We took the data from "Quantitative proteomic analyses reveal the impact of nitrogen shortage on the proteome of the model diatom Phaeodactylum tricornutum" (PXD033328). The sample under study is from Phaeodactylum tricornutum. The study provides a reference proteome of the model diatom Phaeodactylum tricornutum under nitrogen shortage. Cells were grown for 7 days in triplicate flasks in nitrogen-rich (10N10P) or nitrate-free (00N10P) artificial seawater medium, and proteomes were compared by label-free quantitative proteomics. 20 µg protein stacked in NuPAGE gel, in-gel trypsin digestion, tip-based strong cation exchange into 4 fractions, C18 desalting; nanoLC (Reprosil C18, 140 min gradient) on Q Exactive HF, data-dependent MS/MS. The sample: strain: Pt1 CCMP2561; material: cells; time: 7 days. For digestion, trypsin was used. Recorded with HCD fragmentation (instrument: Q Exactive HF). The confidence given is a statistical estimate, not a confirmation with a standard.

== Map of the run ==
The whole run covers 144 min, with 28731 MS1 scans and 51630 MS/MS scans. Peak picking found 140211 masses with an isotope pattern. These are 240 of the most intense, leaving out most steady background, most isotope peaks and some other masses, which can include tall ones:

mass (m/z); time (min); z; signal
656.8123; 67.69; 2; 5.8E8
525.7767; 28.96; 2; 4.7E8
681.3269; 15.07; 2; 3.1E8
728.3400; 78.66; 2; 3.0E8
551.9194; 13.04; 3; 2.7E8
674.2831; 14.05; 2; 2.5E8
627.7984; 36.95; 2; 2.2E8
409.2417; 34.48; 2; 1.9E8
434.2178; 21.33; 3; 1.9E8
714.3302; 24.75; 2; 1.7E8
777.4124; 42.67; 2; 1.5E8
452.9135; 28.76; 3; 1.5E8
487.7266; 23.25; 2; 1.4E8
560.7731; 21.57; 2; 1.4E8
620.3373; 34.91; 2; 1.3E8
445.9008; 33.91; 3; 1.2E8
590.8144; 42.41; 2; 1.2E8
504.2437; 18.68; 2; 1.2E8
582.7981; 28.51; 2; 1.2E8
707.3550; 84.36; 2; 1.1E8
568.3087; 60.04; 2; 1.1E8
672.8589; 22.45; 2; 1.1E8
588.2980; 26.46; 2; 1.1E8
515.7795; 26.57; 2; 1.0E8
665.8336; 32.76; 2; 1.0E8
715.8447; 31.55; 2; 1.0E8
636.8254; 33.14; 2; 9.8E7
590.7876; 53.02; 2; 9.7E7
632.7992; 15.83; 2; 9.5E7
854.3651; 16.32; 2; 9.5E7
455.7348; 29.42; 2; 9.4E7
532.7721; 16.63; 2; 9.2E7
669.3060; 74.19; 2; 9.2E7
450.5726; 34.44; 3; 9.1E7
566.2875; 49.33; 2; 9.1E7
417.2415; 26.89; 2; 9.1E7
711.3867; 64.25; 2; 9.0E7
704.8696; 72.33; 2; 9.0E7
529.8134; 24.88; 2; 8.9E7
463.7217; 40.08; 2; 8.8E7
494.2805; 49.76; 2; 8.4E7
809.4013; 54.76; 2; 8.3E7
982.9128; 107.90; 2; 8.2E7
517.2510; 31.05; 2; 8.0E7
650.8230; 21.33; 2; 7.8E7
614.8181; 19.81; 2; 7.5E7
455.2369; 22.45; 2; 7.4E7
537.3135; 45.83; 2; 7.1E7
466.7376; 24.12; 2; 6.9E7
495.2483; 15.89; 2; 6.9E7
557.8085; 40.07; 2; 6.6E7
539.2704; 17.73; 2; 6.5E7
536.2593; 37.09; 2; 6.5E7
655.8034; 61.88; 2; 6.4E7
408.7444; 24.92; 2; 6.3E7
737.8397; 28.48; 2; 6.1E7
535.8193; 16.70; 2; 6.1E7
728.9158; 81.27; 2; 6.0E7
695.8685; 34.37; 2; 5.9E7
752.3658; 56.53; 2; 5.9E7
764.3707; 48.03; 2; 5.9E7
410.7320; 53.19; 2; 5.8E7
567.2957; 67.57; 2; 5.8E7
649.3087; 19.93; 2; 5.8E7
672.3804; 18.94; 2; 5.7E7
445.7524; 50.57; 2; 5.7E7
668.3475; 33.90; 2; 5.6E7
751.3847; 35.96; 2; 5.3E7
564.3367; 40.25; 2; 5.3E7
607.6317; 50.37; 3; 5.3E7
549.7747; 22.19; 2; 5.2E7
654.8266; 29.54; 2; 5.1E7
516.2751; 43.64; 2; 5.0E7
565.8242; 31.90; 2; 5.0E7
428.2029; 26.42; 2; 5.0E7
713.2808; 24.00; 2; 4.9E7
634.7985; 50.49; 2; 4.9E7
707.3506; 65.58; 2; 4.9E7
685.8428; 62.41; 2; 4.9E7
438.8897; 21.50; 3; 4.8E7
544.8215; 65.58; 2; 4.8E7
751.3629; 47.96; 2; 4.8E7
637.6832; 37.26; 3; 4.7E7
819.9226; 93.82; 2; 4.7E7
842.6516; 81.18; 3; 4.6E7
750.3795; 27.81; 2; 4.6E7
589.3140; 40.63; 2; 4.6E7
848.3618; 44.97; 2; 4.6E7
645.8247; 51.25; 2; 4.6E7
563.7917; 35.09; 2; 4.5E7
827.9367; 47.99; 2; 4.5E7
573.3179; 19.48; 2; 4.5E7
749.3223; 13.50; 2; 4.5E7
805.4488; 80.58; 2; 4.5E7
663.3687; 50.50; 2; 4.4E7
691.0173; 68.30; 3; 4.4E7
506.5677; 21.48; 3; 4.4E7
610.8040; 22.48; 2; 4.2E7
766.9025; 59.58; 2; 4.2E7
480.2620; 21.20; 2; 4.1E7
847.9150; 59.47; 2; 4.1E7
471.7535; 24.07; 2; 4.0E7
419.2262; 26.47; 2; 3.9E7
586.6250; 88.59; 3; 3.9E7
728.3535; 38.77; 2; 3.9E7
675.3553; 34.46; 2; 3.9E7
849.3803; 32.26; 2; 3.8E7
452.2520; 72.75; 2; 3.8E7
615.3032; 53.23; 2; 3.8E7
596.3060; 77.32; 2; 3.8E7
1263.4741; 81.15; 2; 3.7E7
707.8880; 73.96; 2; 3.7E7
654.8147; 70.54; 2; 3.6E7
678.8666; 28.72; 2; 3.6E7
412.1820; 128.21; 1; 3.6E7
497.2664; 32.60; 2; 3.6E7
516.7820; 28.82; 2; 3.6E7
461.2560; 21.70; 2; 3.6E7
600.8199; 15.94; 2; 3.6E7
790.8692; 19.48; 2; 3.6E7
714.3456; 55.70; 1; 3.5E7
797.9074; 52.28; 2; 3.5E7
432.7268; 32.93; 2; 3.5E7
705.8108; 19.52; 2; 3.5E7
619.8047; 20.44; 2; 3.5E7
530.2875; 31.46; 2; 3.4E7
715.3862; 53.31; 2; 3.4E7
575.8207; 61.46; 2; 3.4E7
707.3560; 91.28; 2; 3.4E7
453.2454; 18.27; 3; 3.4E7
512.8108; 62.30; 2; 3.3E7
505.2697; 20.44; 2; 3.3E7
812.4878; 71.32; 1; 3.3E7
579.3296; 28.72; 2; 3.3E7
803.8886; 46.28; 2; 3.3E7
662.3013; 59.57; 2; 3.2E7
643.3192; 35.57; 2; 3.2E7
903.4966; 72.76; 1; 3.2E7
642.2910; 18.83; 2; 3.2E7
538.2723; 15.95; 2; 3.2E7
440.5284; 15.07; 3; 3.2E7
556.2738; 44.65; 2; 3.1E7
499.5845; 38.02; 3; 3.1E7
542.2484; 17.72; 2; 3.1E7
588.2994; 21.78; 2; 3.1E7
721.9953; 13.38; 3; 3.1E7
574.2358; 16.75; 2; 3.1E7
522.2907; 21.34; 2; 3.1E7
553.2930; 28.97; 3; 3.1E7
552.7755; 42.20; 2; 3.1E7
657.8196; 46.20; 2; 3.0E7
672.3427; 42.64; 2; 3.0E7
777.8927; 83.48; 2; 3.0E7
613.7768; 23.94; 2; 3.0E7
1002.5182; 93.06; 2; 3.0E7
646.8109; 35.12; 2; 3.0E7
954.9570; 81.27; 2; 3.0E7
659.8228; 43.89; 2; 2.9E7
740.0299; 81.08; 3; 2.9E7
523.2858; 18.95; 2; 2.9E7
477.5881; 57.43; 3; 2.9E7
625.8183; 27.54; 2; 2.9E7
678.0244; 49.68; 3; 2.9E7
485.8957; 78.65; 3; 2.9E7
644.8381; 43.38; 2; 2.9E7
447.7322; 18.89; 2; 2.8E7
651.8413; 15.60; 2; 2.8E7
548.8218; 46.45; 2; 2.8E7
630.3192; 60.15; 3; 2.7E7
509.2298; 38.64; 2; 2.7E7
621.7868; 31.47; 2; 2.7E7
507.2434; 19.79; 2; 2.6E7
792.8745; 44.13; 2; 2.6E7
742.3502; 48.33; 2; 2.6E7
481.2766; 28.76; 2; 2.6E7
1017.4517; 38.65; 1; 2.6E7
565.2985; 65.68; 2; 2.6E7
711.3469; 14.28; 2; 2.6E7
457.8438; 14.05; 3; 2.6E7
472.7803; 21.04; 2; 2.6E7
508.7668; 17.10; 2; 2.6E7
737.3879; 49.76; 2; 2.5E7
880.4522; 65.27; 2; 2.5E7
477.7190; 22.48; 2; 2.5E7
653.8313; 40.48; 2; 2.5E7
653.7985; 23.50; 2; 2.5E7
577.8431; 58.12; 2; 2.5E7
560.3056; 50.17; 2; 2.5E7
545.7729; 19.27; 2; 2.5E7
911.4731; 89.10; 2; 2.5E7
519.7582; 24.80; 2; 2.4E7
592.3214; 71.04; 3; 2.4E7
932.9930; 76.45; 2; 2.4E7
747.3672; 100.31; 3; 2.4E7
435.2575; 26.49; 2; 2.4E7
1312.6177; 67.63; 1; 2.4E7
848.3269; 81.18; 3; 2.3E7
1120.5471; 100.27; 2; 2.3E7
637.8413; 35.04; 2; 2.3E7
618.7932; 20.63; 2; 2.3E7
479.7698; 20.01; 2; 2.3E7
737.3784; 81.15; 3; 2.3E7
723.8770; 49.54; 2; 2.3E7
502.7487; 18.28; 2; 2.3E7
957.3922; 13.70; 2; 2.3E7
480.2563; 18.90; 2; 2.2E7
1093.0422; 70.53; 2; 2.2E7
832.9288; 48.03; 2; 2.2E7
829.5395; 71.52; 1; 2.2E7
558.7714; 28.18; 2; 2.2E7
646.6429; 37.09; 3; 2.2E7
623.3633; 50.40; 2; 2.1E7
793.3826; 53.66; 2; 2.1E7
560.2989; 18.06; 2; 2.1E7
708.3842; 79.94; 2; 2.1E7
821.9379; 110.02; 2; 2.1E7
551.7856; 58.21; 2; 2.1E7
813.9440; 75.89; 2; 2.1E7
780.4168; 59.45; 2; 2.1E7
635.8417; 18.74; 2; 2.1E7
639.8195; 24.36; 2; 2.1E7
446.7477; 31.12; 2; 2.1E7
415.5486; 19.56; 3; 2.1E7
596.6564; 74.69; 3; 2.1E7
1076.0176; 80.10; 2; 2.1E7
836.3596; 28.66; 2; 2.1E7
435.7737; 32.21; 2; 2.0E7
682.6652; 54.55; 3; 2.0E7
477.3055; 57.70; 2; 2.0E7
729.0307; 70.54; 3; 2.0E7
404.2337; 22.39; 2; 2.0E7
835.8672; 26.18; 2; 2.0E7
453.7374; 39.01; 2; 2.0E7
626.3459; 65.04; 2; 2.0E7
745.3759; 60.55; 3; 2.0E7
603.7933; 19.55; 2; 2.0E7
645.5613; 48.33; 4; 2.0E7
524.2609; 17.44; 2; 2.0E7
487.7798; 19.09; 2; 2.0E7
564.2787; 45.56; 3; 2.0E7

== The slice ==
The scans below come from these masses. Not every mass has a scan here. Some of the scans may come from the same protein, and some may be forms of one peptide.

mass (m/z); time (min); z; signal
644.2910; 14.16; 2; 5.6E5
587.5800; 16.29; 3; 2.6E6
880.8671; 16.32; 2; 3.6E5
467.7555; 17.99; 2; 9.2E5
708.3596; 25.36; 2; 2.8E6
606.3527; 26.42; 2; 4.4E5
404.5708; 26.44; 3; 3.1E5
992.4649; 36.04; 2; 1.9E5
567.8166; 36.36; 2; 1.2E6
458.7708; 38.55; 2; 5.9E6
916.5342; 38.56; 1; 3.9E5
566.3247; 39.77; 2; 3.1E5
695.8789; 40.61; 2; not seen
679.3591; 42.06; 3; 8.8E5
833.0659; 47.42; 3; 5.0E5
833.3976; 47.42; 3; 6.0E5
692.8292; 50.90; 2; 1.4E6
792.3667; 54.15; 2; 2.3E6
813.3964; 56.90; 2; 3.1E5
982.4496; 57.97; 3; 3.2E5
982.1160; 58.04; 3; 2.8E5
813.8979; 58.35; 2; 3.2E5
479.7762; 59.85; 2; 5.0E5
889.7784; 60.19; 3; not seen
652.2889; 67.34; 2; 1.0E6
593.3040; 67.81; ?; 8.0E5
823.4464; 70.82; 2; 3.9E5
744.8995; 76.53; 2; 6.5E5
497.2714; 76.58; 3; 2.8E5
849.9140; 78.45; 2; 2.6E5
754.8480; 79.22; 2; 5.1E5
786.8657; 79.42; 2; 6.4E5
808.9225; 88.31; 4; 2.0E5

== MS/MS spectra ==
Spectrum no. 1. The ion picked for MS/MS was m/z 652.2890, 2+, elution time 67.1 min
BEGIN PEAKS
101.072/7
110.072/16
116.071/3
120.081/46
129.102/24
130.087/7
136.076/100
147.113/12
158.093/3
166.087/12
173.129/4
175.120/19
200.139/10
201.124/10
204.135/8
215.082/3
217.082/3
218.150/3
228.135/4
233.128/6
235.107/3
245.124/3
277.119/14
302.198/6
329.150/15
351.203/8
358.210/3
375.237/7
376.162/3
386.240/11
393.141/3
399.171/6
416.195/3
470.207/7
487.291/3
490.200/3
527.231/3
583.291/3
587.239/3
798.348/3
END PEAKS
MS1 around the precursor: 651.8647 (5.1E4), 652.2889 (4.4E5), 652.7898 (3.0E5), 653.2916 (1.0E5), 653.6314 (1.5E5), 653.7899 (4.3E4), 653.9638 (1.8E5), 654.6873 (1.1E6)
Explained peaks: 166.087 [y1 +F], 329.150 [y2 +Y], 393.141 [b4], 490.200 [b5 +P], 587.239 [b6 +P], 798.348 [b8-CH4SO], 399.171 [internal M[Oxidation]GPP], 470.207 [internal PPM[Oxidation]Q], 583.291 [internal PPM[Oxidation]QI], 101.072 [Q immonium], 120.081 [F immonium], 136.076 [Y immonium]
Hits:
#1 STM[Oxidation]GPPM[Oxidation]QIYF (secure)
Protein: Ribosomal protein (PTTT1_LOCUS25626, A0A8J9X2Z5)

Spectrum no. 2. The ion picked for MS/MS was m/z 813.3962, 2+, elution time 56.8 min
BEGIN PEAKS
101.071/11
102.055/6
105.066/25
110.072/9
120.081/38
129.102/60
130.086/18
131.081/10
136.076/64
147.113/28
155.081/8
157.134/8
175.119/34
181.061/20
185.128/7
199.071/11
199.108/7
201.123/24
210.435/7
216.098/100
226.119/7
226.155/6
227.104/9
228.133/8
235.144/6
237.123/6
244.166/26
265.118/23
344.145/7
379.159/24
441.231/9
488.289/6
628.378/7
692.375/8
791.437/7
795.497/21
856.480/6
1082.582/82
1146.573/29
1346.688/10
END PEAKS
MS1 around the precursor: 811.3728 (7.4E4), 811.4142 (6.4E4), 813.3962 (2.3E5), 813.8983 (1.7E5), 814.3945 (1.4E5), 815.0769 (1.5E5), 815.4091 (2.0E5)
Explained peaks: 175.119 [y1 +R], 692.375 [y6], 791.437 [y7 +V], 1146.573 [y10 +PEE], 216.098 [b2 +SQ], 379.159 [b3 +Y], 628.378 [y6-CH4SO], 856.480 [y8-CH4SO], 1082.582 [y10-CH4SO], 1346.688 [y12-CH4SO], 199.071 [b2-NH3], 101.071 [Q immonium], 102.055 [E immonium], 136.076 [Y immonium]
Hits:
#1 SQYTPEEVSGM[Oxidation]ILR (probable)
Protein: Heat shock protein 70 (Hsp70_2, B7G3Y2)

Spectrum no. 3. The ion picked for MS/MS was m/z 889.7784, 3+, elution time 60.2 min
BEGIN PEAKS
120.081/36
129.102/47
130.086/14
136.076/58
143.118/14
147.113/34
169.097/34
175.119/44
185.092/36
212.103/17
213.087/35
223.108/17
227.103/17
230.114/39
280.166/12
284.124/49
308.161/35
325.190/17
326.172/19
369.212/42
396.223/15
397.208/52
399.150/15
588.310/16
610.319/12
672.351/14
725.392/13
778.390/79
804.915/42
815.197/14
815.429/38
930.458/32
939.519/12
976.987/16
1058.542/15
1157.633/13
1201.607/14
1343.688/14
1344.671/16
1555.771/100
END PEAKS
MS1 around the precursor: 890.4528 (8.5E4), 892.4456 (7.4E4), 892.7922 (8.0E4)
Explained peaks: 175.119 [y1 +R], 588.310 [y5], 815.429 [y7 +NI], 930.458 [y8 +D], 1157.633 [y10 +VK], 1343.688 [y12 +GE], 672.351 [y12^2+], 1555.771 [y14 +PD], 778.390 [y14^2+], 230.114 [b2 +QT], 212.103 [b2-H2O], 213.087 [b2-NH3], 325.190 [b3-H2O], 326.172 [b3-NH3], 396.223 [b4-H2O], 397.208 [b4-NH3], 610.319 [b6-H2O], 185.092 [internal SP], 227.103 [internal PE], 284.124 [internal PEG], 399.150 [internal PDGE]
Hits:
#1 QTLAVDSPEGIPDGEVKDNIAEVNR isolated at M+1 (probable)
Protein: Uncharacterized protein (PHATRDRAFT_bd1693, B7S462)

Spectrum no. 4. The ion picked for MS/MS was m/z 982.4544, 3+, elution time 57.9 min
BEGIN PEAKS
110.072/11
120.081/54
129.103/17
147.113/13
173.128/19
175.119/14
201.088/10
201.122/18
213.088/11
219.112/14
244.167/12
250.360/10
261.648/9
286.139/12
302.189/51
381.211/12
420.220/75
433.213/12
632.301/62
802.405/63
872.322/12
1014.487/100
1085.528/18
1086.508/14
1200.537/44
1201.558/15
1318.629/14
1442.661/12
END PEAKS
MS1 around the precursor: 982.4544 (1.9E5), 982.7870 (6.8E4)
Explained peaks: 175.119 [y1 +R], 420.220 [y4 +GST], 632.301 [y6 +PD], 802.405 [y8 +GL], 1014.487 [y10 +PD], 1085.528 [y11 +A], 1200.537 [y12 +D], 201.122 [b2 +SI], 173.128 [a2], 213.088 [internal PD], 219.112 [internal AF], 286.139 [internal EVG], 110.072 [H immonium], 120.081 [F immonium]
Hits:
#1 SIEVGHQM[Oxidation]GADQSAFAVDAPDGLPDGSTR isolated at M+1 (probable)
Protein: Uncharacterized protein (PHATRDRAFT_bd1693, B7S462)

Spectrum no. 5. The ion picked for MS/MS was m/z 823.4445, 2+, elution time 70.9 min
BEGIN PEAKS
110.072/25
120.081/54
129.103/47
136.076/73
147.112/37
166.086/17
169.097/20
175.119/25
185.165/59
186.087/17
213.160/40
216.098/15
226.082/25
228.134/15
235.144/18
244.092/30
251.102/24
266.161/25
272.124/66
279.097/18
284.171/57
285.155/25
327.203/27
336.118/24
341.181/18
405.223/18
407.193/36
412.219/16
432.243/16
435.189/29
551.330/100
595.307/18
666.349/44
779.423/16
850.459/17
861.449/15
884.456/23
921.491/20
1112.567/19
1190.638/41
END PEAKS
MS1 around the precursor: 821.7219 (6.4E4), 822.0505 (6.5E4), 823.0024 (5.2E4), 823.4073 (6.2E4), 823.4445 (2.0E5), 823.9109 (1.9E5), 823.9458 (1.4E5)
Explained peaks: 147.112 [y1 +K], 432.243 [y4 +GLD], 595.307 [y5 +Y], 666.349 [y6 +A], 779.423 [y7 +I], 850.459 [y8 +A], 921.491 [y9 +A], 1190.638 [y12 +PTA], 213.160 [b2 +VI], 327.203 [b3 +N], 129.103 [y1-H2O], 185.165 [a2], 341.181 [internal PTAA], 412.219 [internal PTAAA], 136.076 [Y immonium]
Hits:
#1 VINEPTAAAIAYGLDK (secure)
Protein: Heat shock protein 70 (Hsp70_2, B7G3Y2)

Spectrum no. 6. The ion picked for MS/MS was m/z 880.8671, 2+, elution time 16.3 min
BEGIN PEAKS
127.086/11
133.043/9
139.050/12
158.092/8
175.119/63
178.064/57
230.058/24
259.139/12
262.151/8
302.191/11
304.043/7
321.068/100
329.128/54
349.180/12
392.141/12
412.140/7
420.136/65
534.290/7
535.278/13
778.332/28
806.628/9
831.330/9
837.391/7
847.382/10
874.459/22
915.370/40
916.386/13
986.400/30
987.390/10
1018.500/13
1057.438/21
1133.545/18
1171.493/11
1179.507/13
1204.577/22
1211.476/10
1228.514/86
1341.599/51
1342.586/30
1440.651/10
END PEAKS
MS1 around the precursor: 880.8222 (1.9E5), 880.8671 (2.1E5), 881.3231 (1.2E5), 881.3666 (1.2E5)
Explained peaks: 175.119 [y1 +R], 915.370 [y7], 986.400 [y8 +A], 1057.438 [y9 +A], 1171.493 [y10 +N], 1228.514 [y11 +G], 1341.599 [y12 +L], 1440.651 [y13 +V], 321.068 [b2 +C[Carbamidomethyl]C[Carbamidomethyl]], 420.136 [b3 +V], 158.092 [y1-NH3], 1211.476 [y11-NH3], 133.043 [a1], 392.141 [a3]
Hits:
#1 C[Carbamidomethyl]C[Carbamidomethyl]VLGNAAHC[Carbamidomethyl]EQADR (secure)
Protein: Ribosomal protein (PTTT1_LOCUS25626, A0A8J9X2Z5)

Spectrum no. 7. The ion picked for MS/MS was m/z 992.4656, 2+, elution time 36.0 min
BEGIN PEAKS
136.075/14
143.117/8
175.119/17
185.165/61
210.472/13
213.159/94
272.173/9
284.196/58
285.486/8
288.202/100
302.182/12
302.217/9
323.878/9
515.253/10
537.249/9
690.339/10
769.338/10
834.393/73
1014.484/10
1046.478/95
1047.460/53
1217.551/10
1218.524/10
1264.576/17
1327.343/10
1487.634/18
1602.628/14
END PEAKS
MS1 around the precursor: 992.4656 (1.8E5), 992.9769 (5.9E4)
Explained peaks: 175.119 [y1 +R], 288.202 [y2 +L], 690.339 [y6], 834.393 [y8 +GS], 1046.478 [y10 +PD], 213.159 [b2 +IV], 284.196 [b3 +A], 185.165 [a2]
Hits:
#1 IVAVDGPDGNPDGSTGEDLR (probable)
Protein: Uncharacterized protein (PHATRDRAFT_bd1693, B7S462)

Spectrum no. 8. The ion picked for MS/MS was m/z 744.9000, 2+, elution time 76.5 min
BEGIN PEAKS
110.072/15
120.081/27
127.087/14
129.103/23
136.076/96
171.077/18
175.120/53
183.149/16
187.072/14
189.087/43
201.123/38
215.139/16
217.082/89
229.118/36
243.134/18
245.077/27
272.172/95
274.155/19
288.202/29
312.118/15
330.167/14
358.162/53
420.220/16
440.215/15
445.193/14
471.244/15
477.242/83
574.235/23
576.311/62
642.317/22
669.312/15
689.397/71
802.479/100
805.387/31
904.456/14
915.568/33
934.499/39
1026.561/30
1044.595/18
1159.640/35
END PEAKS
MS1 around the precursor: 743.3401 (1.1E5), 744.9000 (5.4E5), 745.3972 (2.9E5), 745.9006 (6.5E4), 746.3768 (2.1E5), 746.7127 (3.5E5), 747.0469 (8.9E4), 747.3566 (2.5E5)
Explained peaks: 175.120 [y1 +R], 420.220 [y4 +GST], 477.242 [y5 +G], 576.311 [y6 +V], 689.397 [y7 +L], 802.479 [y8 +I], 915.568 [y9 +I], 1044.595 [y10 +E], 1159.640 [y11 +D], 217.082 [b2 +SE], 330.167 [b3 +I], 445.193 [b4 +D], 574.235 [b5 +E], 669.312 [b6-H2O], 189.087 [a2], 201.123 [internal ID-CO], 215.139 [internal EI-CO], 229.118 [internal ID], 243.134 [internal EI], 245.077 [internal DE], 358.162 [internal EID], 471.244 [internal IDEI]
Hits:
#1 SEIDEIILVGGSTR (secure)
Protein: Heat shock protein 70 (Hsp70_2, B7G3Y2)

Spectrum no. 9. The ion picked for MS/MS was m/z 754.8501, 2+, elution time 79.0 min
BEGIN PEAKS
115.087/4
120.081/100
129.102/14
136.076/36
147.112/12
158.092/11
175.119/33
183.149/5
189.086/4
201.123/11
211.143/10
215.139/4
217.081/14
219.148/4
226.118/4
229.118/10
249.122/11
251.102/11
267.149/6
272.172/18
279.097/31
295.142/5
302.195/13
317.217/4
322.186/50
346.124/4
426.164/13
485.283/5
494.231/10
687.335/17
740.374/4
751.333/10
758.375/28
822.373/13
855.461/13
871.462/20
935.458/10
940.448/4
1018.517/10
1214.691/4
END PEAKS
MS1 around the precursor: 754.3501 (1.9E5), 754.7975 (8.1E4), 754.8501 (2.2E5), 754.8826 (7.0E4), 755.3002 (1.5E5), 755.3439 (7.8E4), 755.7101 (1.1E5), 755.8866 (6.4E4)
Explained peaks: 175.119 [y1 +R], 751.333 [y6], 822.373 [y7 +A], 935.458 [y8 +L], 279.097 [b2 +YD], 426.164 [b3 +F], 158.092 [y1-NH3], 485.283 [y4-CH4SO], 687.335 [y6-CH4SO], 758.375 [y7-CH4SO], 871.462 [y8-CH4SO], 251.102 [a2], 267.149 [internal FF-CO], 295.142 [internal FF], 120.081 [F immonium], 136.076 [Y immonium]
Hits:
#1 YDFFLASDNM[Oxidation]IR isolated at M+1 (secure)
Protein: Ribosomal protein (PTTT1_LOCUS25626, A0A8J9X2Z5)

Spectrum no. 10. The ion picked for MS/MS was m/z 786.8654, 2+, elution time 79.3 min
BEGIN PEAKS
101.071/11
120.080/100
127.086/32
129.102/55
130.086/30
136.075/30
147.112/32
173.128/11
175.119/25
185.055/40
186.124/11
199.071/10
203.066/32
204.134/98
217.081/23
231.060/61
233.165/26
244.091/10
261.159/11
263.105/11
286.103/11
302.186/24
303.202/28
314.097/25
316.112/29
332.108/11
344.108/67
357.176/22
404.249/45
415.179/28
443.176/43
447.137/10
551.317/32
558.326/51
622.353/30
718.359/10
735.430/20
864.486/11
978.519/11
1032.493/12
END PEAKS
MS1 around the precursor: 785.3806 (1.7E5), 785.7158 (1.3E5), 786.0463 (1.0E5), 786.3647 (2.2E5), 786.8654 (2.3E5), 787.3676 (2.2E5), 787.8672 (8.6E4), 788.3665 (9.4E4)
Explained peaks: 147.112 [y1 +K], 204.134 [y2 +G], 303.202 [y3 +V], 404.249 [y4 +T], 551.317 [y5 +F], 622.353 [y6 +A], 735.430 [y7 +L], 864.486 [y8 +E], 978.519 [y9 +N], 231.060 [b2 +DD], 332.108 [b3 +T], 447.137 [b4 +D], 129.102 [y1-H2O], 130.086 [y1-NH3], 186.124 [y2-H2O], 314.097 [b3-H2O], 203.066 [a2], 199.071 [internal DT-H2O], 217.081 [internal DT], 244.091 [internal NE], 357.176 [internal NEL], 120.080 [F immonium]
Hits:
#1 DDTDFNELAFTVGK isolated at M+1 (secure)
Protein: peptidylprolyl isomerase (PTTT1_LOCUS20880, A0A8J9S4F8)

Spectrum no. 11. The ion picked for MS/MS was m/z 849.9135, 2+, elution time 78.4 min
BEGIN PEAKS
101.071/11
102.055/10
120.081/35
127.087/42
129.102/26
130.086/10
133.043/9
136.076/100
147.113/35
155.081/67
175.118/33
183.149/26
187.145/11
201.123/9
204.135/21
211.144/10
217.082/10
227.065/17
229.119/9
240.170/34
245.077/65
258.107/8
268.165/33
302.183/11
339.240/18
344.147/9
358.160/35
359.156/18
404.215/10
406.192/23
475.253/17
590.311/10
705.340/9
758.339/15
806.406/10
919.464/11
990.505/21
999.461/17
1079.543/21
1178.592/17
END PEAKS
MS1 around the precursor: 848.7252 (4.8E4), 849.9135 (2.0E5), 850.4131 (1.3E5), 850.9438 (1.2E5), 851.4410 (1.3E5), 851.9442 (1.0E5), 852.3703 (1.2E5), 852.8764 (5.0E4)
Explained peaks: 147.113 [y1 +K], 404.215 [y4 +DAA], 475.253 [y5 +A], 1079.543 [y10], 1178.592 [y11 +V], 245.077 [b2 +ED], 358.160 [b3 +L], 129.102 [y1-H2O], 130.086 [y1-NH3], 201.123 [y2-NH3], 227.065 [b2-H2O], 102.055 [a1], 217.082 [a2], 229.119 [internal DL], 258.107 [internal EQ], 359.156 [internal TEQ], 101.071 [Q immonium], 120.081 [F immonium], 136.076 [Y immonium]
Hits:
#1 EDLYVTEQFVADAAK (secure)
Protein: Uncharacterized protein (PHATRDRAFT_bd1693, B7S462)

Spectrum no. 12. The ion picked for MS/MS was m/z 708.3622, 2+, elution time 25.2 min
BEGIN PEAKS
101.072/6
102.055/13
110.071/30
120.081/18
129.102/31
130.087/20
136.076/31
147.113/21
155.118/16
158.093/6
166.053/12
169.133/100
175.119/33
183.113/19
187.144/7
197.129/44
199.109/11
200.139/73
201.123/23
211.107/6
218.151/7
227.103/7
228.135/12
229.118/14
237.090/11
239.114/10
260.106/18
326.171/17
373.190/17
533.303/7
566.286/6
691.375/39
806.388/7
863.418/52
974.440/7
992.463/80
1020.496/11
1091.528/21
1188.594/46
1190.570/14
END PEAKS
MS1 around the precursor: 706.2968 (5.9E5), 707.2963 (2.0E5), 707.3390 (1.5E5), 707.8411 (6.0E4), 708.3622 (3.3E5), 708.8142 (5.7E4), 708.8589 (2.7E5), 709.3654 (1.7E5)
Explained peaks: 175.119 [y1 +R], 533.303 [y5], 691.375 [y7 +SA], 806.388 [y8 +D], 863.418 [y9 +G], 992.463 [y10 +E], 1091.528 [y11 +V], 1188.594 [y12 +P], 228.135 [b2 +NL], 158.093 [y1-NH3], 974.440 [y10-H2O], 211.107 [b2-NH3], 200.139 [a2], 169.133 [internal PV-CO], 183.113 [internal TV-H2O], 197.129 [internal PV], 201.123 [internal TV], 229.118 [internal VE], 326.171 [internal PVE], 102.055 [E immonium]
Hits:
#1 NLPVEGDSAGTVTR (secure)
Protein: peptidylprolyl isomerase (PTTT1_LOCUS20880, A0A8J9S4F8)

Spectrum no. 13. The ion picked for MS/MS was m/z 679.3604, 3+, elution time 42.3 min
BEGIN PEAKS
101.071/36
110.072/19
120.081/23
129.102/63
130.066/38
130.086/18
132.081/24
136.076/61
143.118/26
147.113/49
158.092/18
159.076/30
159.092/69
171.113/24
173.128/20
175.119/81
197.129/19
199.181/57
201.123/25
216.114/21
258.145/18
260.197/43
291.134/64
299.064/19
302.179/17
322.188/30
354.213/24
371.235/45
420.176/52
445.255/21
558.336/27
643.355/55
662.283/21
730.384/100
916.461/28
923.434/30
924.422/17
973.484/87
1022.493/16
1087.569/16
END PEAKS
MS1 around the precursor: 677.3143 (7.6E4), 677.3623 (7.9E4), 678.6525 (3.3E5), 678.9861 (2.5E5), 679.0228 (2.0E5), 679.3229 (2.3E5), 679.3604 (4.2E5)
Explained peaks: 175.119 [y1 +R], 445.255 [y4 +AAQ], 558.336 [y5 +L], 1087.569 [y10], 158.092 [y1-NH3], 199.181 [a2], 101.071 [Q immonium], 110.072 [H immonium]
Hits:
#1 LIQAAANHEDTAEILAAQR isolated at M+1 (uncertain)
#2 LSGLSRGPRSFSAC[Carbamidomethyl]SVGLGK (outside chance)
More than one sequence is compatible with the scan.
Protein: Uncharacterized protein (PHATRDRAFT_bd1693, B7S462), if the peptide is right

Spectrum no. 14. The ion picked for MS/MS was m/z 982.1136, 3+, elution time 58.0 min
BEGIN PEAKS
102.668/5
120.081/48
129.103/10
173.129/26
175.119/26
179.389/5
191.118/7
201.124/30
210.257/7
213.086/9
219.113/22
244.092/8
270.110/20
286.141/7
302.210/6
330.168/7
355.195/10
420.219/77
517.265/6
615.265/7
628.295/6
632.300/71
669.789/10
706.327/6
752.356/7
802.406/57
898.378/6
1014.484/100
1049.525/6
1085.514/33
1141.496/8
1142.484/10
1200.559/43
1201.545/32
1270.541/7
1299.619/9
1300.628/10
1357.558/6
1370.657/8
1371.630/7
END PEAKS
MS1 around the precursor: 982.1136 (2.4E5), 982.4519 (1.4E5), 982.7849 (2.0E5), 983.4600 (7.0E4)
Explained peaks: 175.119 [y1 +R], 420.219 [y4 +GST], 632.300 [y6 +PD], 802.406 [y8 +GL], 1014.484 [y10 +PD], 1085.514 [y11 +A], 1200.559 [y12 +D], 1299.619 [y13 +V], 1370.657 [y14 +A], 201.124 [b2 +SI], 330.168 [b3 +E], 1141.496 [b11], 669.789 [b13-H2O^2+], 173.129 [a2], 191.118 [internal AF-CO], 213.086 [internal PD], 219.113 [internal AF], 244.092 [internal DQ], 270.110 [internal PDG], 286.141 [internal EVG], 120.081 [F immonium], 1300.628 [y13 iso1]
Hits:
#1 SIEVGHQM[Oxidation]GADQSAFAVDAPDGLPDGSTR (probable)
Protein: Uncharacterized protein (PHATRDRAFT_bd1693, B7S462)

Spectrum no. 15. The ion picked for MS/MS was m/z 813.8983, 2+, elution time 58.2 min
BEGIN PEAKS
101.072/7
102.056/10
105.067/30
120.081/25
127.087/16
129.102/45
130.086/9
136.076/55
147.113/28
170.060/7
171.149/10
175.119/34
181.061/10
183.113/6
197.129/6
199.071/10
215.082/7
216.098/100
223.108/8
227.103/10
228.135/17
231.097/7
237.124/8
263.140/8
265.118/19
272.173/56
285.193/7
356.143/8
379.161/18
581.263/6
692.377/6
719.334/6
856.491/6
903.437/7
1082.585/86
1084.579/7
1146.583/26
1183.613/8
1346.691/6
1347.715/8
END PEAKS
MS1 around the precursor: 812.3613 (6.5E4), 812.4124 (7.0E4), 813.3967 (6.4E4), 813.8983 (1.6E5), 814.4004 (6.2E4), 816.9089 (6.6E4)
Explained peaks: 175.119 [y1 +R], 692.377 [y6], 1146.583 [y10], 216.098 [b2 +SQ], 379.161 [b3 +Y], 856.491 [y8-CH4SO], 1082.585 [y10-CH4SO], 1346.691 [y12-CH4SO], 199.071 [b2-NH3], 356.143 [internal PEE], 101.072 [Q immonium], 102.056 [E immonium], 136.076 [Y immonium]
Hits:
#1 SQYTPEEVSGM[Oxidation]ILR isolated at M+1 (favoured)
Protein: Heat shock protein 70 (Hsp70_2, B7G3Y2), if the peptide is right

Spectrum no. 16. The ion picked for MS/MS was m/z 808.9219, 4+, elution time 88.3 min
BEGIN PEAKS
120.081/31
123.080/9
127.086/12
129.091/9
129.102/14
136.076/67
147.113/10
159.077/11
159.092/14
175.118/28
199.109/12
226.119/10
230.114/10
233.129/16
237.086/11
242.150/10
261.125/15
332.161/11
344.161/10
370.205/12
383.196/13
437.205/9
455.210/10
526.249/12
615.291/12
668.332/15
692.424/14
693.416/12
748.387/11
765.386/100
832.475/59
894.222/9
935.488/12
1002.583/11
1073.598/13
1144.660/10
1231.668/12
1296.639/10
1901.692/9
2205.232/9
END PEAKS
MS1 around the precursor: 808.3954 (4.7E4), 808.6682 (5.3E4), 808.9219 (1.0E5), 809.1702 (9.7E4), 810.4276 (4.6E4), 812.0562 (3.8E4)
Explained peaks: 175.118 [y1 +R], 668.332 [y6], 765.386 [y7 +P], 383.196 [y7^2+], 935.488 [y9 +GL], 1296.639 [y12 +PYT], 242.150 [b2 +LQ], 370.205 [b3 +Q], 455.210 [internal EDLP], 136.076 [Y immonium]
Hits:
#1 LQQIENLQKPASDLEDLPYTGLPSGVSYR isolated at M+1 (probable)
Protein: peptidylprolyl isomerase (PTTT1_LOCUS20880, A0A8J9S4F8)

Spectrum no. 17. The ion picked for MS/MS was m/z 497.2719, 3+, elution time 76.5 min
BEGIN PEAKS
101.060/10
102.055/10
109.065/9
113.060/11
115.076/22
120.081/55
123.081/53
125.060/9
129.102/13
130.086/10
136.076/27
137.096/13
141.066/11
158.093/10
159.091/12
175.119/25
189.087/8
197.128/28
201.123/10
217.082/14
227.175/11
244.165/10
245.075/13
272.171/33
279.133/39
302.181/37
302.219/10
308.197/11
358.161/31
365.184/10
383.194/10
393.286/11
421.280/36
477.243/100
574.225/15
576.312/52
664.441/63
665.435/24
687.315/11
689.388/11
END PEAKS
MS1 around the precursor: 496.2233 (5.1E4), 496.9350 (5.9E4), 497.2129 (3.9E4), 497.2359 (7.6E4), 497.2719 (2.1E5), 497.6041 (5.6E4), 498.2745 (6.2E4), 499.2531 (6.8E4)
Explained peaks: 175.119 [y1 +R], 477.243 [y5], 576.312 [y6 +V], 689.388 [y7 +L], 217.082 [b2 +SE], 687.315 [b6], 158.093 [y1-NH3], 189.087 [a2], 358.161 [internal EID], 102.055 [E immonium]
Hits:
#1 SEIDEIILVGGSTR isolated at M+1 (secure)
Protein: Heat shock protein 70 (Hsp70_2, B7G3Y2)

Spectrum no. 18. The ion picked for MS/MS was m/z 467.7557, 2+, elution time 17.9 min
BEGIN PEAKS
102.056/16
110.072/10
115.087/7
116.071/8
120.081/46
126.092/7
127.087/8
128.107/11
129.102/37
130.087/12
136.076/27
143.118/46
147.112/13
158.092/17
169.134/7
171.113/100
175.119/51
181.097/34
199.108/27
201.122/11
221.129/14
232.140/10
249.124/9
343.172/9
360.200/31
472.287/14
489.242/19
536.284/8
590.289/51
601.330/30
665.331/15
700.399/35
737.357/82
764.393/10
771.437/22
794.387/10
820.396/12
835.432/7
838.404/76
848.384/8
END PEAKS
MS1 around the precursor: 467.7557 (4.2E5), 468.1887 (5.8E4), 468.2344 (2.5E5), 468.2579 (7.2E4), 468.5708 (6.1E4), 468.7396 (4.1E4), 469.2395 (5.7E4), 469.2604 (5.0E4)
Explained peaks: 175.119 [y1 +R], 536.284 [y4 +M[Oxidation]TI], 665.331 [y5 +E], 764.393 [y6 +V], 835.432 [y7 +A], 171.113 [b2 +VA], 158.092 [y1-NH3], 472.287 [y4-CH4SO], 601.330 [y5-CH4SO], 700.399 [y6-CH4SO], 771.437 [y7-CH4SO], 143.118 [a2], 102.056 [E immonium]
Hits:
#1 VAVEM[Oxidation]TIR (secure)
Protein: peptidylprolyl isomerase (PTTT1_LOCUS20880, A0A8J9S4F8)

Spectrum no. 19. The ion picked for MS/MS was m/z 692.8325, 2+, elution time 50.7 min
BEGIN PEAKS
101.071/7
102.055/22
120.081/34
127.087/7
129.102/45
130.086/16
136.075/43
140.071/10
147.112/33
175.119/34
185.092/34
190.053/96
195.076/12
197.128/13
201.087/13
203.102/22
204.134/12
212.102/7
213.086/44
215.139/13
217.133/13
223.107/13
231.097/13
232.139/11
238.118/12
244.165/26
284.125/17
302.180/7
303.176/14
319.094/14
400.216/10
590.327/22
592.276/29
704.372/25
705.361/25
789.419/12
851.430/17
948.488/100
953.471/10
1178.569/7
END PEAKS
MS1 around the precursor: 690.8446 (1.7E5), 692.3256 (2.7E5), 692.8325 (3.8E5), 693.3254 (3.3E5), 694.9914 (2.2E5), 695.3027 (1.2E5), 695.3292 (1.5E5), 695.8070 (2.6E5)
Explained peaks: 147.112 [y1 +K], 592.276 [y5], 705.361 [y6 +L], 953.471 [y8 +TF], 231.097 [b2 +ET], 129.102 [y1-H2O], 130.086 [y1-NH3], 213.086 [b2-H2O], 284.125 [b3-H2O], 102.055 [a1], 203.102 [a2], 120.081 [F immonium]
Hits:
#1 ETAETFLGC[Carbamidomethyl]EVK isolated at M+1 (probable)
Protein: Heat shock protein 70 (Hsp70_2, B7G3Y2)

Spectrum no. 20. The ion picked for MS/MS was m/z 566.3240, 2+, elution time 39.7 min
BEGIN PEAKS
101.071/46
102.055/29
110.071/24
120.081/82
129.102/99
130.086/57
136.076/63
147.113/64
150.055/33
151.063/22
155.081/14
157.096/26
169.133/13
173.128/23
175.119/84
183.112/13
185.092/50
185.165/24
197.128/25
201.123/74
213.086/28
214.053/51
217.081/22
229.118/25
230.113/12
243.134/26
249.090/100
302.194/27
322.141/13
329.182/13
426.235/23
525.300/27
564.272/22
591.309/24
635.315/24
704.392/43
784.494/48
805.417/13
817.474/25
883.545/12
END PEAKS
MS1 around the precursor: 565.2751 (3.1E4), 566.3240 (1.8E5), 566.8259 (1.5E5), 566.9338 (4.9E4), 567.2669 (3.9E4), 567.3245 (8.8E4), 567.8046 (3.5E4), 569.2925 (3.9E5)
Explained peaks: 147.113 [y1 +K], 784.494 [y7], 883.545 [y8 +V], 249.090 [b2 +TM[Oxidation]], 129.102 [y1-H2O], 130.086 [y1-NH3], 185.092 [b2-CH4SO], 101.071 [Q immonium]
Hits:
#1 TM[Oxidation]VPVTQVLK (probable)
Protein: Heat shock protein 70 (Hsp70_2, B7G3Y2)

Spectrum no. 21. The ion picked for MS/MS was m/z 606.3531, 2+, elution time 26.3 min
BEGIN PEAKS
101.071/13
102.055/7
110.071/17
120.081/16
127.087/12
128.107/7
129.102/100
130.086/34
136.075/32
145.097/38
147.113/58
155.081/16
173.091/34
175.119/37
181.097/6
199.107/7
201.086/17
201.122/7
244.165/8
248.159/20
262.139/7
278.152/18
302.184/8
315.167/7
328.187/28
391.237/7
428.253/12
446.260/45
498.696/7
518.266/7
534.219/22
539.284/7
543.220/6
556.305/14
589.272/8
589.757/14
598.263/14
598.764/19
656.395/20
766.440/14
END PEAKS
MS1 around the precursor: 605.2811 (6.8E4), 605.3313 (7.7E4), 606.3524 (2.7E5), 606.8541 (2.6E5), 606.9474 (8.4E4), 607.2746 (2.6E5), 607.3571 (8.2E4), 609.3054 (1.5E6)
Explained peaks: 147.113 [y1 +K], 248.159 [y2 +T], 446.260 [y4 +PT], 656.395 [y6 +PL], 315.167 [b3 +KAD], 556.305 [b5 +QL], 766.440 [b7 +PL], 129.102 [y1-H2O], 130.086 [y1-NH3], 428.253 [y4-H2O], 539.284 [b5-NH3], 101.071 [Q immonium]
Hits:
#1 KADQLPLPTTK (secure)
Protein: peptidylprolyl isomerase (PTTT1_LOCUS20880, A0A8J9S4F8)

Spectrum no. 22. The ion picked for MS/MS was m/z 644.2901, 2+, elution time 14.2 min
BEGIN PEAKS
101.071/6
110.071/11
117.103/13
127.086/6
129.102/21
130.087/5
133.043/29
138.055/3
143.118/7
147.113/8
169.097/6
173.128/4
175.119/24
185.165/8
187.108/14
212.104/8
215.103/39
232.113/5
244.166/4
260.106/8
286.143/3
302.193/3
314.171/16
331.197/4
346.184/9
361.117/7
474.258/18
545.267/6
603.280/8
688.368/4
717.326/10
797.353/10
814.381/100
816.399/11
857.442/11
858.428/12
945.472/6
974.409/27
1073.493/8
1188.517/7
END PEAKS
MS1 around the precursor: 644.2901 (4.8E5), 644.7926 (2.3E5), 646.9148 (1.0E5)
Explained peaks: 175.119 [y1 +R], 346.184 [y3 +GN], 603.280 [y5 +EQ], 717.326 [y6 +N], 814.381 [y7 +P], 974.409 [y8 +C[Carbamidomethyl]], 1073.493 [y9 +V], 1188.517 [y10 +D], 215.103 [b2 +VD], 314.171 [b3 +V], 797.353 [y7-NH3], 187.108 [a2], 212.104 [internal PN], 232.113 [internal VC[Carbamidomethyl]-CO], 260.106 [internal VC[Carbamidomethyl]], 101.071 [Q immonium], 133.043 [C(cam) immonium]
Hits:
#1 VDVC[Carbamidomethyl]PNEQGNR (secure)
Protein: Heat shock protein 70 (Hsp70_2, B7G3Y2)

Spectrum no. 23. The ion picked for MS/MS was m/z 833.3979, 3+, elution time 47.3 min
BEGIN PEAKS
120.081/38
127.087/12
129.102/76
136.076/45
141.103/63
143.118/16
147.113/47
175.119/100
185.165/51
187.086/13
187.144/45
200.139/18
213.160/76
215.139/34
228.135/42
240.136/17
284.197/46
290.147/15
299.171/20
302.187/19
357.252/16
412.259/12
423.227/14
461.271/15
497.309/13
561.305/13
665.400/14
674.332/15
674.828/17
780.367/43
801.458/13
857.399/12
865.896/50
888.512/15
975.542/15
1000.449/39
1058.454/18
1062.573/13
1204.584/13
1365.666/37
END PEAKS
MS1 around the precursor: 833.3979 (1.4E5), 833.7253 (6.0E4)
Explained peaks: 175.119 [y1 +R], 290.147 [y2 +D], 801.458 [y6], 674.332 [y12^2+], 780.367 [y14^2+ +PD], 865.896 [y16^2+ +GN], 1000.449 [y19^2+ +GPD], 213.160 [b2 +IV], 284.197 [b3 +A], 857.399 [y16-NH3^2+], 185.165 [a2], 674.828 [y12^2+ iso1]
Hits:
#1 IVAVDGPDGNPDGSTGEDLREIDR isolated at M+1 (probable)
Protein: Uncharacterized protein (PHATRDRAFT_bd1693, B7S462)

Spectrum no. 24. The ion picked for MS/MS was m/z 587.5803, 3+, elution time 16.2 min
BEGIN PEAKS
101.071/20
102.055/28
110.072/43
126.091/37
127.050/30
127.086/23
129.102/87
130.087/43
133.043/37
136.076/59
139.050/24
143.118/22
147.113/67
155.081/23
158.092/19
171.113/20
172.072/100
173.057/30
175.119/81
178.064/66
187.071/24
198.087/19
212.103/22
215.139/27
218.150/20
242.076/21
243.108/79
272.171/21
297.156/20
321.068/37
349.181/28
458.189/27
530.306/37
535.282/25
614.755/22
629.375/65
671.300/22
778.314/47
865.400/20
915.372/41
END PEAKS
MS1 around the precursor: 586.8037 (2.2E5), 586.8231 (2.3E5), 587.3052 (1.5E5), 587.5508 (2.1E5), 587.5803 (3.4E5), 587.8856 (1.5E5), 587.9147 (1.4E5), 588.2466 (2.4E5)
Same neutral mass as scan 6, at another charge and at about the same time. Shared peaks include that scan's b2, y1 and y7.
Explained peaks: 175.119 [y1 +R], 778.314 [y6], 915.372 [y7 +H], 458.189 [y7^2+], 614.755 [y11^2+], 671.300 [y12^2+ +L], 321.068 [b2 +C[Carbamidomethyl]C[Carbamidomethyl]], 158.092 [y1-NH3], 133.043 [a1], 243.108 [internal GNA], 101.071 [Q immonium], 102.055 [E immonium], 110.072 [H immonium]
Hits:
#1 C[Carbamidomethyl]C[Carbamidomethyl]VLGNAAHC[Carbamidomethyl]EQADR (probable)
Protein: Ribosomal protein (PTTT1_LOCUS25626, A0A8J9X2Z5)

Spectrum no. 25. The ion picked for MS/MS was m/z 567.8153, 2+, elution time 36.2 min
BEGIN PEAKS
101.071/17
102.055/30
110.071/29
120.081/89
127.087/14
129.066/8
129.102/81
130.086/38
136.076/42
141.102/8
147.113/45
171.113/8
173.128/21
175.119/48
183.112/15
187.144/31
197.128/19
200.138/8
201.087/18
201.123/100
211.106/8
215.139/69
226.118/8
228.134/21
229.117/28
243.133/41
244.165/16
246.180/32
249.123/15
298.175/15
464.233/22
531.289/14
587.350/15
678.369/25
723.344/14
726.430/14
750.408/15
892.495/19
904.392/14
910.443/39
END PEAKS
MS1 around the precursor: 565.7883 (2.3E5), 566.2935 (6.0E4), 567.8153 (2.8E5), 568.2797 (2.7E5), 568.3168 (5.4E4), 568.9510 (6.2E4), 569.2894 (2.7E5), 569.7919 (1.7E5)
Explained peaks: 147.113 [y1 +K], 464.233 [y4 +TSE], 678.369 [y6 +TI], 892.495 [y8 +TL], 243.133 [b2 +LE], 129.102 [y1-H2O], 130.086 [y1-NH3], 215.139 [a2], 102.055 [E immonium]
Hits:
#1 LETLTITSEK (probable)
Protein: Heat shock protein 70 (Hsp70_2, B7G3Y2)

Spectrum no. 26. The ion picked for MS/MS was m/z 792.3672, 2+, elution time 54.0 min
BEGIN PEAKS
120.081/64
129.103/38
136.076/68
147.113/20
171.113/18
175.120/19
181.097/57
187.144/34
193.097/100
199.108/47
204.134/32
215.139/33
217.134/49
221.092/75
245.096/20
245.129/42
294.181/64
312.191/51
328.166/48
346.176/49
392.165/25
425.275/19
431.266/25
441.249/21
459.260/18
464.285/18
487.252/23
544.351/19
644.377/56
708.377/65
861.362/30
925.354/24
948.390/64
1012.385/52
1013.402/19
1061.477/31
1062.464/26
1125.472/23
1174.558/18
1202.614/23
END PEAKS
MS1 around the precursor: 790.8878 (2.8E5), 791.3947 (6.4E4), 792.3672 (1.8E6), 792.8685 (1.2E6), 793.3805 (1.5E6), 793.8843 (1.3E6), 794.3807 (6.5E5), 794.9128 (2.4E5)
Explained peaks: 147.113 [y1 +K], 925.354 [y8], 1012.385 [y9 +S], 1125.472 [y10 +L], 245.129 [b2 +FP], 346.176 [b3 +T], 459.260 [b4 +L], 129.103 [y1-H2O], 487.252 [y4-CH4SO], 861.362 [y8-CH4SO], 948.390 [y9-CH4SO], 1061.477 [y10-CH4SO], 1174.558 [y11-CH4SO], 328.166 [b3-H2O], 441.249 [b4-H2O], 217.134 [a2], 431.266 [a4], 294.181 [internal PTL-H2O], 312.191 [internal PTL], 425.275 [internal PTLL], 120.081 [F immonium]
Hits:
#1 FPTLLSGSDDM[Oxidation]QEK (probable)
Protein: Ribosomal protein (PTTT1_LOCUS25626, A0A8J9X2Z5)

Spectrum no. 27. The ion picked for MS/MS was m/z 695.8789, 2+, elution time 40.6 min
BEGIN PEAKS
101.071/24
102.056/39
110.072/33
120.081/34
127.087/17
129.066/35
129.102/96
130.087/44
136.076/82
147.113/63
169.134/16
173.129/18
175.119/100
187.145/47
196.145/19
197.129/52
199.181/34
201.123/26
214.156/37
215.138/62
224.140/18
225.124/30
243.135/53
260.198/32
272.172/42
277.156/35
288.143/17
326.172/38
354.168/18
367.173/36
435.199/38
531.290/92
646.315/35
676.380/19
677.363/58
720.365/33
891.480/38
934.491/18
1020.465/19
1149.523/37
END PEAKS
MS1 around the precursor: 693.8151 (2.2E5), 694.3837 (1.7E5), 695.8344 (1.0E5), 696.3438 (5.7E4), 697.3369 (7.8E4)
Explained peaks: 175.119 [y1 +R], 720.365 [y6], 934.491 [y8 +TI], 243.135 [b2 +LE], 225.124 [b2-H2O], 326.172 [b3-H2O], 215.138 [a2], 102.056 [E immonium]
Hits:
#1 LETLTITSEK[Carbamyl]GR (uncertain)
Protein: Heat shock protein 70 (Hsp70_2, B7G3Y2), if the peptide is right

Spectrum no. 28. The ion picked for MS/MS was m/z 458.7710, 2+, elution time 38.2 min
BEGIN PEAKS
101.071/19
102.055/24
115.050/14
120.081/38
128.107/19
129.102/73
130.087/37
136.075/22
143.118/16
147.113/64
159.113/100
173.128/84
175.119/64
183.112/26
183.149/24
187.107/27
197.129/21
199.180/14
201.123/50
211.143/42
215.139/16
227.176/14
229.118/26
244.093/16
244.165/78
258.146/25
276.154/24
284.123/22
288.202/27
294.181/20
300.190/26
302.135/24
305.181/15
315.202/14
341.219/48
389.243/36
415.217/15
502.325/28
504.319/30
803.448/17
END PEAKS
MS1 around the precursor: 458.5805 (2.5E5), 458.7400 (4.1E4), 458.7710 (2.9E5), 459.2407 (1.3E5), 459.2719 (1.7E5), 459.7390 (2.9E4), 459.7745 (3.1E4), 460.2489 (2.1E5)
Explained peaks: 147.113 [y1 +K], 276.154 [y2 +E], 389.243 [y3 +L], 502.325 [y4 +L], 803.448 [y7 +DSV], 229.118 [b2 +LD], 415.217 [b4 +SV], 129.102 [y1-H2O], 130.087 [y1-NH3], 258.146 [y2-H2O], 201.123 [a2], 284.123 [internal DSV-H2O], 300.190 [internal SVL], 302.135 [internal DSV], 102.055 [E immonium]
Hits:
#1 LDSVLLEK (secure)
Protein: Ribosomal protein (PTTT1_LOCUS25626, A0A8J9X2Z5)

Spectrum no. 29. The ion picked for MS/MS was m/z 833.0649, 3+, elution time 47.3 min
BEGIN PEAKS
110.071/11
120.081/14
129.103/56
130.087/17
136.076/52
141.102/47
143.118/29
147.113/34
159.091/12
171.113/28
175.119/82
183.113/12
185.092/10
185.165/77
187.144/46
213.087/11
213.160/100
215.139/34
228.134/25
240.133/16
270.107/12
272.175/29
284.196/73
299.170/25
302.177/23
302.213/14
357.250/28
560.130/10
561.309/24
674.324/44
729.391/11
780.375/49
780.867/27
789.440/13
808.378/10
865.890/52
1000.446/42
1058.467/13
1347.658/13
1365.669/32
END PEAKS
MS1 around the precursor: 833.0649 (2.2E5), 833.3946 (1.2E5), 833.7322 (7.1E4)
Relative to scan 7, this peptide measures about 513.26 Da heavier. The peaks in common include scan 7's b2, b3 and y1. Shifted by that mass: scan 7's y8 to 1347.658 (y12 here).
Explained peaks: 175.119 [y1 +R], 1347.658 [y12], 674.324 [y12^2+], 780.375 [y14^2+ +PD], 865.890 [y16^2+ +GN], 1000.446 [y19^2+ +GPD], 213.160 [b2 +IV], 284.196 [b3 +A], 185.165 [a2], 143.118 [internal VA-CO], 171.113 [internal VA], 185.092 [internal PD-CO], 213.087 [internal PD], 270.107 [internal DGP]
Hits:
#1 IVAVDGPDGNPDGSTGEDLREIDR (probable)
Protein: Uncharacterized protein (PHATRDRAFT_bd1693, B7S462)

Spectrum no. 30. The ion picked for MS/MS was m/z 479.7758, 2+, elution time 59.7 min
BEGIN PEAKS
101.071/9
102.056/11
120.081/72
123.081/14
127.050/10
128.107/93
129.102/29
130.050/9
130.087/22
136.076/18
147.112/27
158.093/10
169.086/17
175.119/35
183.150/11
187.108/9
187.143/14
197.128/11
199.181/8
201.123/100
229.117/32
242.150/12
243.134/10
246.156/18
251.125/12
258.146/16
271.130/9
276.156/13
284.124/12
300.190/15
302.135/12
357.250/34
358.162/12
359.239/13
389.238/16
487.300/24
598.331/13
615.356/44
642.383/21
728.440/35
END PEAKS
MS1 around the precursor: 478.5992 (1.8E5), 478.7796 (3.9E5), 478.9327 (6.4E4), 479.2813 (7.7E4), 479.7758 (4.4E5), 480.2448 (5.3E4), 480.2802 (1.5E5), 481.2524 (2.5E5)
Against scan 28, this peptide measures about 42.01 Da heavier. Recurring here: that scan's y1, y2 and y3. Moved by the same mass: that scan's b2 to 271.130.
Explained peaks: 147.112 [y1 +K], 276.156 [y2 +E], 389.238 [y3 +L], 271.130 [b2 +[Acetyl]-LD], 358.162 [b3 +S], 129.102 [y1-H2O], 130.087 [y1-NH3], 258.146 [y2-H2O], 128.107 [a1], 243.134 [a2], 284.124 [internal DSV-H2O], 302.135 [internal DSV], 102.056 [E immonium]
Hits:
#1 [Acetyl]-LDSVLLEK (probable)
Protein: Ribosomal protein (PTTT1_LOCUS25626, A0A8J9X2Z5)

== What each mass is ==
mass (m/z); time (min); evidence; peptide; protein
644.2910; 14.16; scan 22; VDVC[Carbamidomethyl]PNEQGNR; Heat shock protein 70 (B7G3Y2)
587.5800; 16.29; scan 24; C[Carbamidomethyl]C[Carbamidomethyl]VLGNAAHC[Carbamidomethyl]EQADR; Ribosomal protein (A0A8J9X2Z5)
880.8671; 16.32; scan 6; C[Carbamidomethyl]C[Carbamidomethyl]VLGNAAHC[Carbamidomethyl]EQADR; Ribosomal protein (A0A8J9X2Z5)
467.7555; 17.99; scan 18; VAVEM[Oxidation]TIR; peptidylprolyl isomerase (A0A8J9S4F8)
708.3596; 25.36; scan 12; NLPVEGDSAGTVTR; peptidylprolyl isomerase (A0A8J9S4F8)
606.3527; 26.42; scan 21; KADQLPLPTTK; peptidylprolyl isomerase (A0A8J9S4F8)
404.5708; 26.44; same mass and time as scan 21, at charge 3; KADQLPLPTTK; peptidylprolyl isomerase (A0A8J9S4F8)
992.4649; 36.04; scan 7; IVAVDGPDGNPDGSTGEDLR; Uncharacterized protein (B7S462)
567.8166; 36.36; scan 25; LETLTITSEK; Heat shock protein 70 (B7G3Y2)
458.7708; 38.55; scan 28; LDSVLLEK; Ribosomal protein (A0A8J9X2Z5)
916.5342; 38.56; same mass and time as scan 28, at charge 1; LDSVLLEK; Ribosomal protein (A0A8J9X2Z5)
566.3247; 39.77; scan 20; TM[Oxidation]VPVTQVLK; Heat shock protein 70 (B7G3Y2)
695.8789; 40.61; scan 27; LETLTITSEK[Carbamyl]GR (only a guess); Heat shock protein 70 (B7G3Y2), if the peptide is right
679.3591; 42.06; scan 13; LIQAAANHEDTAEILAAQR isolated at M+1 (uncertain); Uncharacterized protein (B7S462), if the peptide is right
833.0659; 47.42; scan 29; IVAVDGPDGNPDGSTGEDLREIDR; Uncharacterized protein (B7S462)
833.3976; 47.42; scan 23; IVAVDGPDGNPDGSTGEDLREIDR isolated at M+1; Uncharacterized protein (B7S462)
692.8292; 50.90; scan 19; ETAETFLGC[Carbamidomethyl]EVK isolated at M+1; Heat shock protein 70 (B7G3Y2)
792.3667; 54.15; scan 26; FPTLLSGSDDM[Oxidation]QEK; Ribosomal protein (A0A8J9X2Z5)
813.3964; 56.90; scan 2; SQYTPEEVSGM[Oxidation]ILR; Heat shock protein 70 (B7G3Y2)
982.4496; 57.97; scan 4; SIEVGHQM[Oxidation]GADQSAFAVDAPDGLPDGSTR isolated at M+1; Uncharacterized protein (B7S462)
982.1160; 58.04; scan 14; SIEVGHQM[Oxidation]GADQSAFAVDAPDGLPDGSTR; Uncharacterized protein (B7S462)
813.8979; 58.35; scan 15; SQYTPEEVSGM[Oxidation]ILR isolated at M+1 (uncertain); Heat shock protein 70 (B7G3Y2), if the peptide is right
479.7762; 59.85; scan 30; [Acetyl]-LDSVLLEK; Ribosomal protein (A0A8J9X2Z5)
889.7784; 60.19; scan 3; QTLAVDSPEGIPDGEVKDNIAEVNR isolated at M+1; Uncharacterized protein (B7S462)
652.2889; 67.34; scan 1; STM[Oxidation]GPPM[Oxidation]QIYF; Ribosomal protein (A0A8J9X2Z5)
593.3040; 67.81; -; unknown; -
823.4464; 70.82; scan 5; VINEPTAAAIAYGLDK; Heat shock protein 70 (B7G3Y2)
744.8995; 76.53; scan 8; SEIDEIILVGGSTR; Heat shock protein 70 (B7G3Y2)
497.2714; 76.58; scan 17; SEIDEIILVGGSTR isolated at M+1; Heat shock protein 70 (B7G3Y2)
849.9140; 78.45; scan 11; EDLYVTEQFVADAAK; Uncharacterized protein (B7S462)
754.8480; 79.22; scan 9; YDFFLASDNM[Oxidation]IR isolated at M+1; Ribosomal protein (A0A8J9X2Z5)
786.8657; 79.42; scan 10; DDTDFNELAFTVGK isolated at M+1; peptidylprolyl isomerase (A0A8J9S4F8)
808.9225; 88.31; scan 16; LQQIENLQKPASDLEDLPYTGLPSGVSYR isolated at M+1; peptidylprolyl isomerase (A0A8J9S4F8)

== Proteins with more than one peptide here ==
- Scans 1, 6, 9, 24, 26, 28 and 30: 5 peptides of Ribosomal protein (PTTT1_LOCUS25626, A0A8J9X2Z5). These scans cover residues 4-11, 76-90, 118-129, 145-158 and 219-229 of its 229 residues.
- Scans 2, 5, 8, 17, 19, 20, 22 and 25: 7 peptides of Heat shock protein 70 (Hsp70_2, B7G3Y2). These scans cover residues 111-121, 203-216, 220-231, 263-278, 403-412, 419-432 and 588-597 of its 732 residues. Scans 15 and 27 may belong here too.
- Scans 3, 4, 7, 11, 14, 23 and 29: 5 peptides of Uncharacterized protein (PHATRDRAFT_bd1693, B7S462). These scans cover residues 131-155, 175-198 and 211-254 of its 283 residues. Scan 13 may belong here too.
- Scans 10, 12, 16, 18 and 21: 5 peptides of peptidylprolyl isomerase (PTTT1_LOCUS20880, A0A8J9S4F8). These scans cover residues 79-121, 138-145, 165-178 and 212-222 of its 248 residues.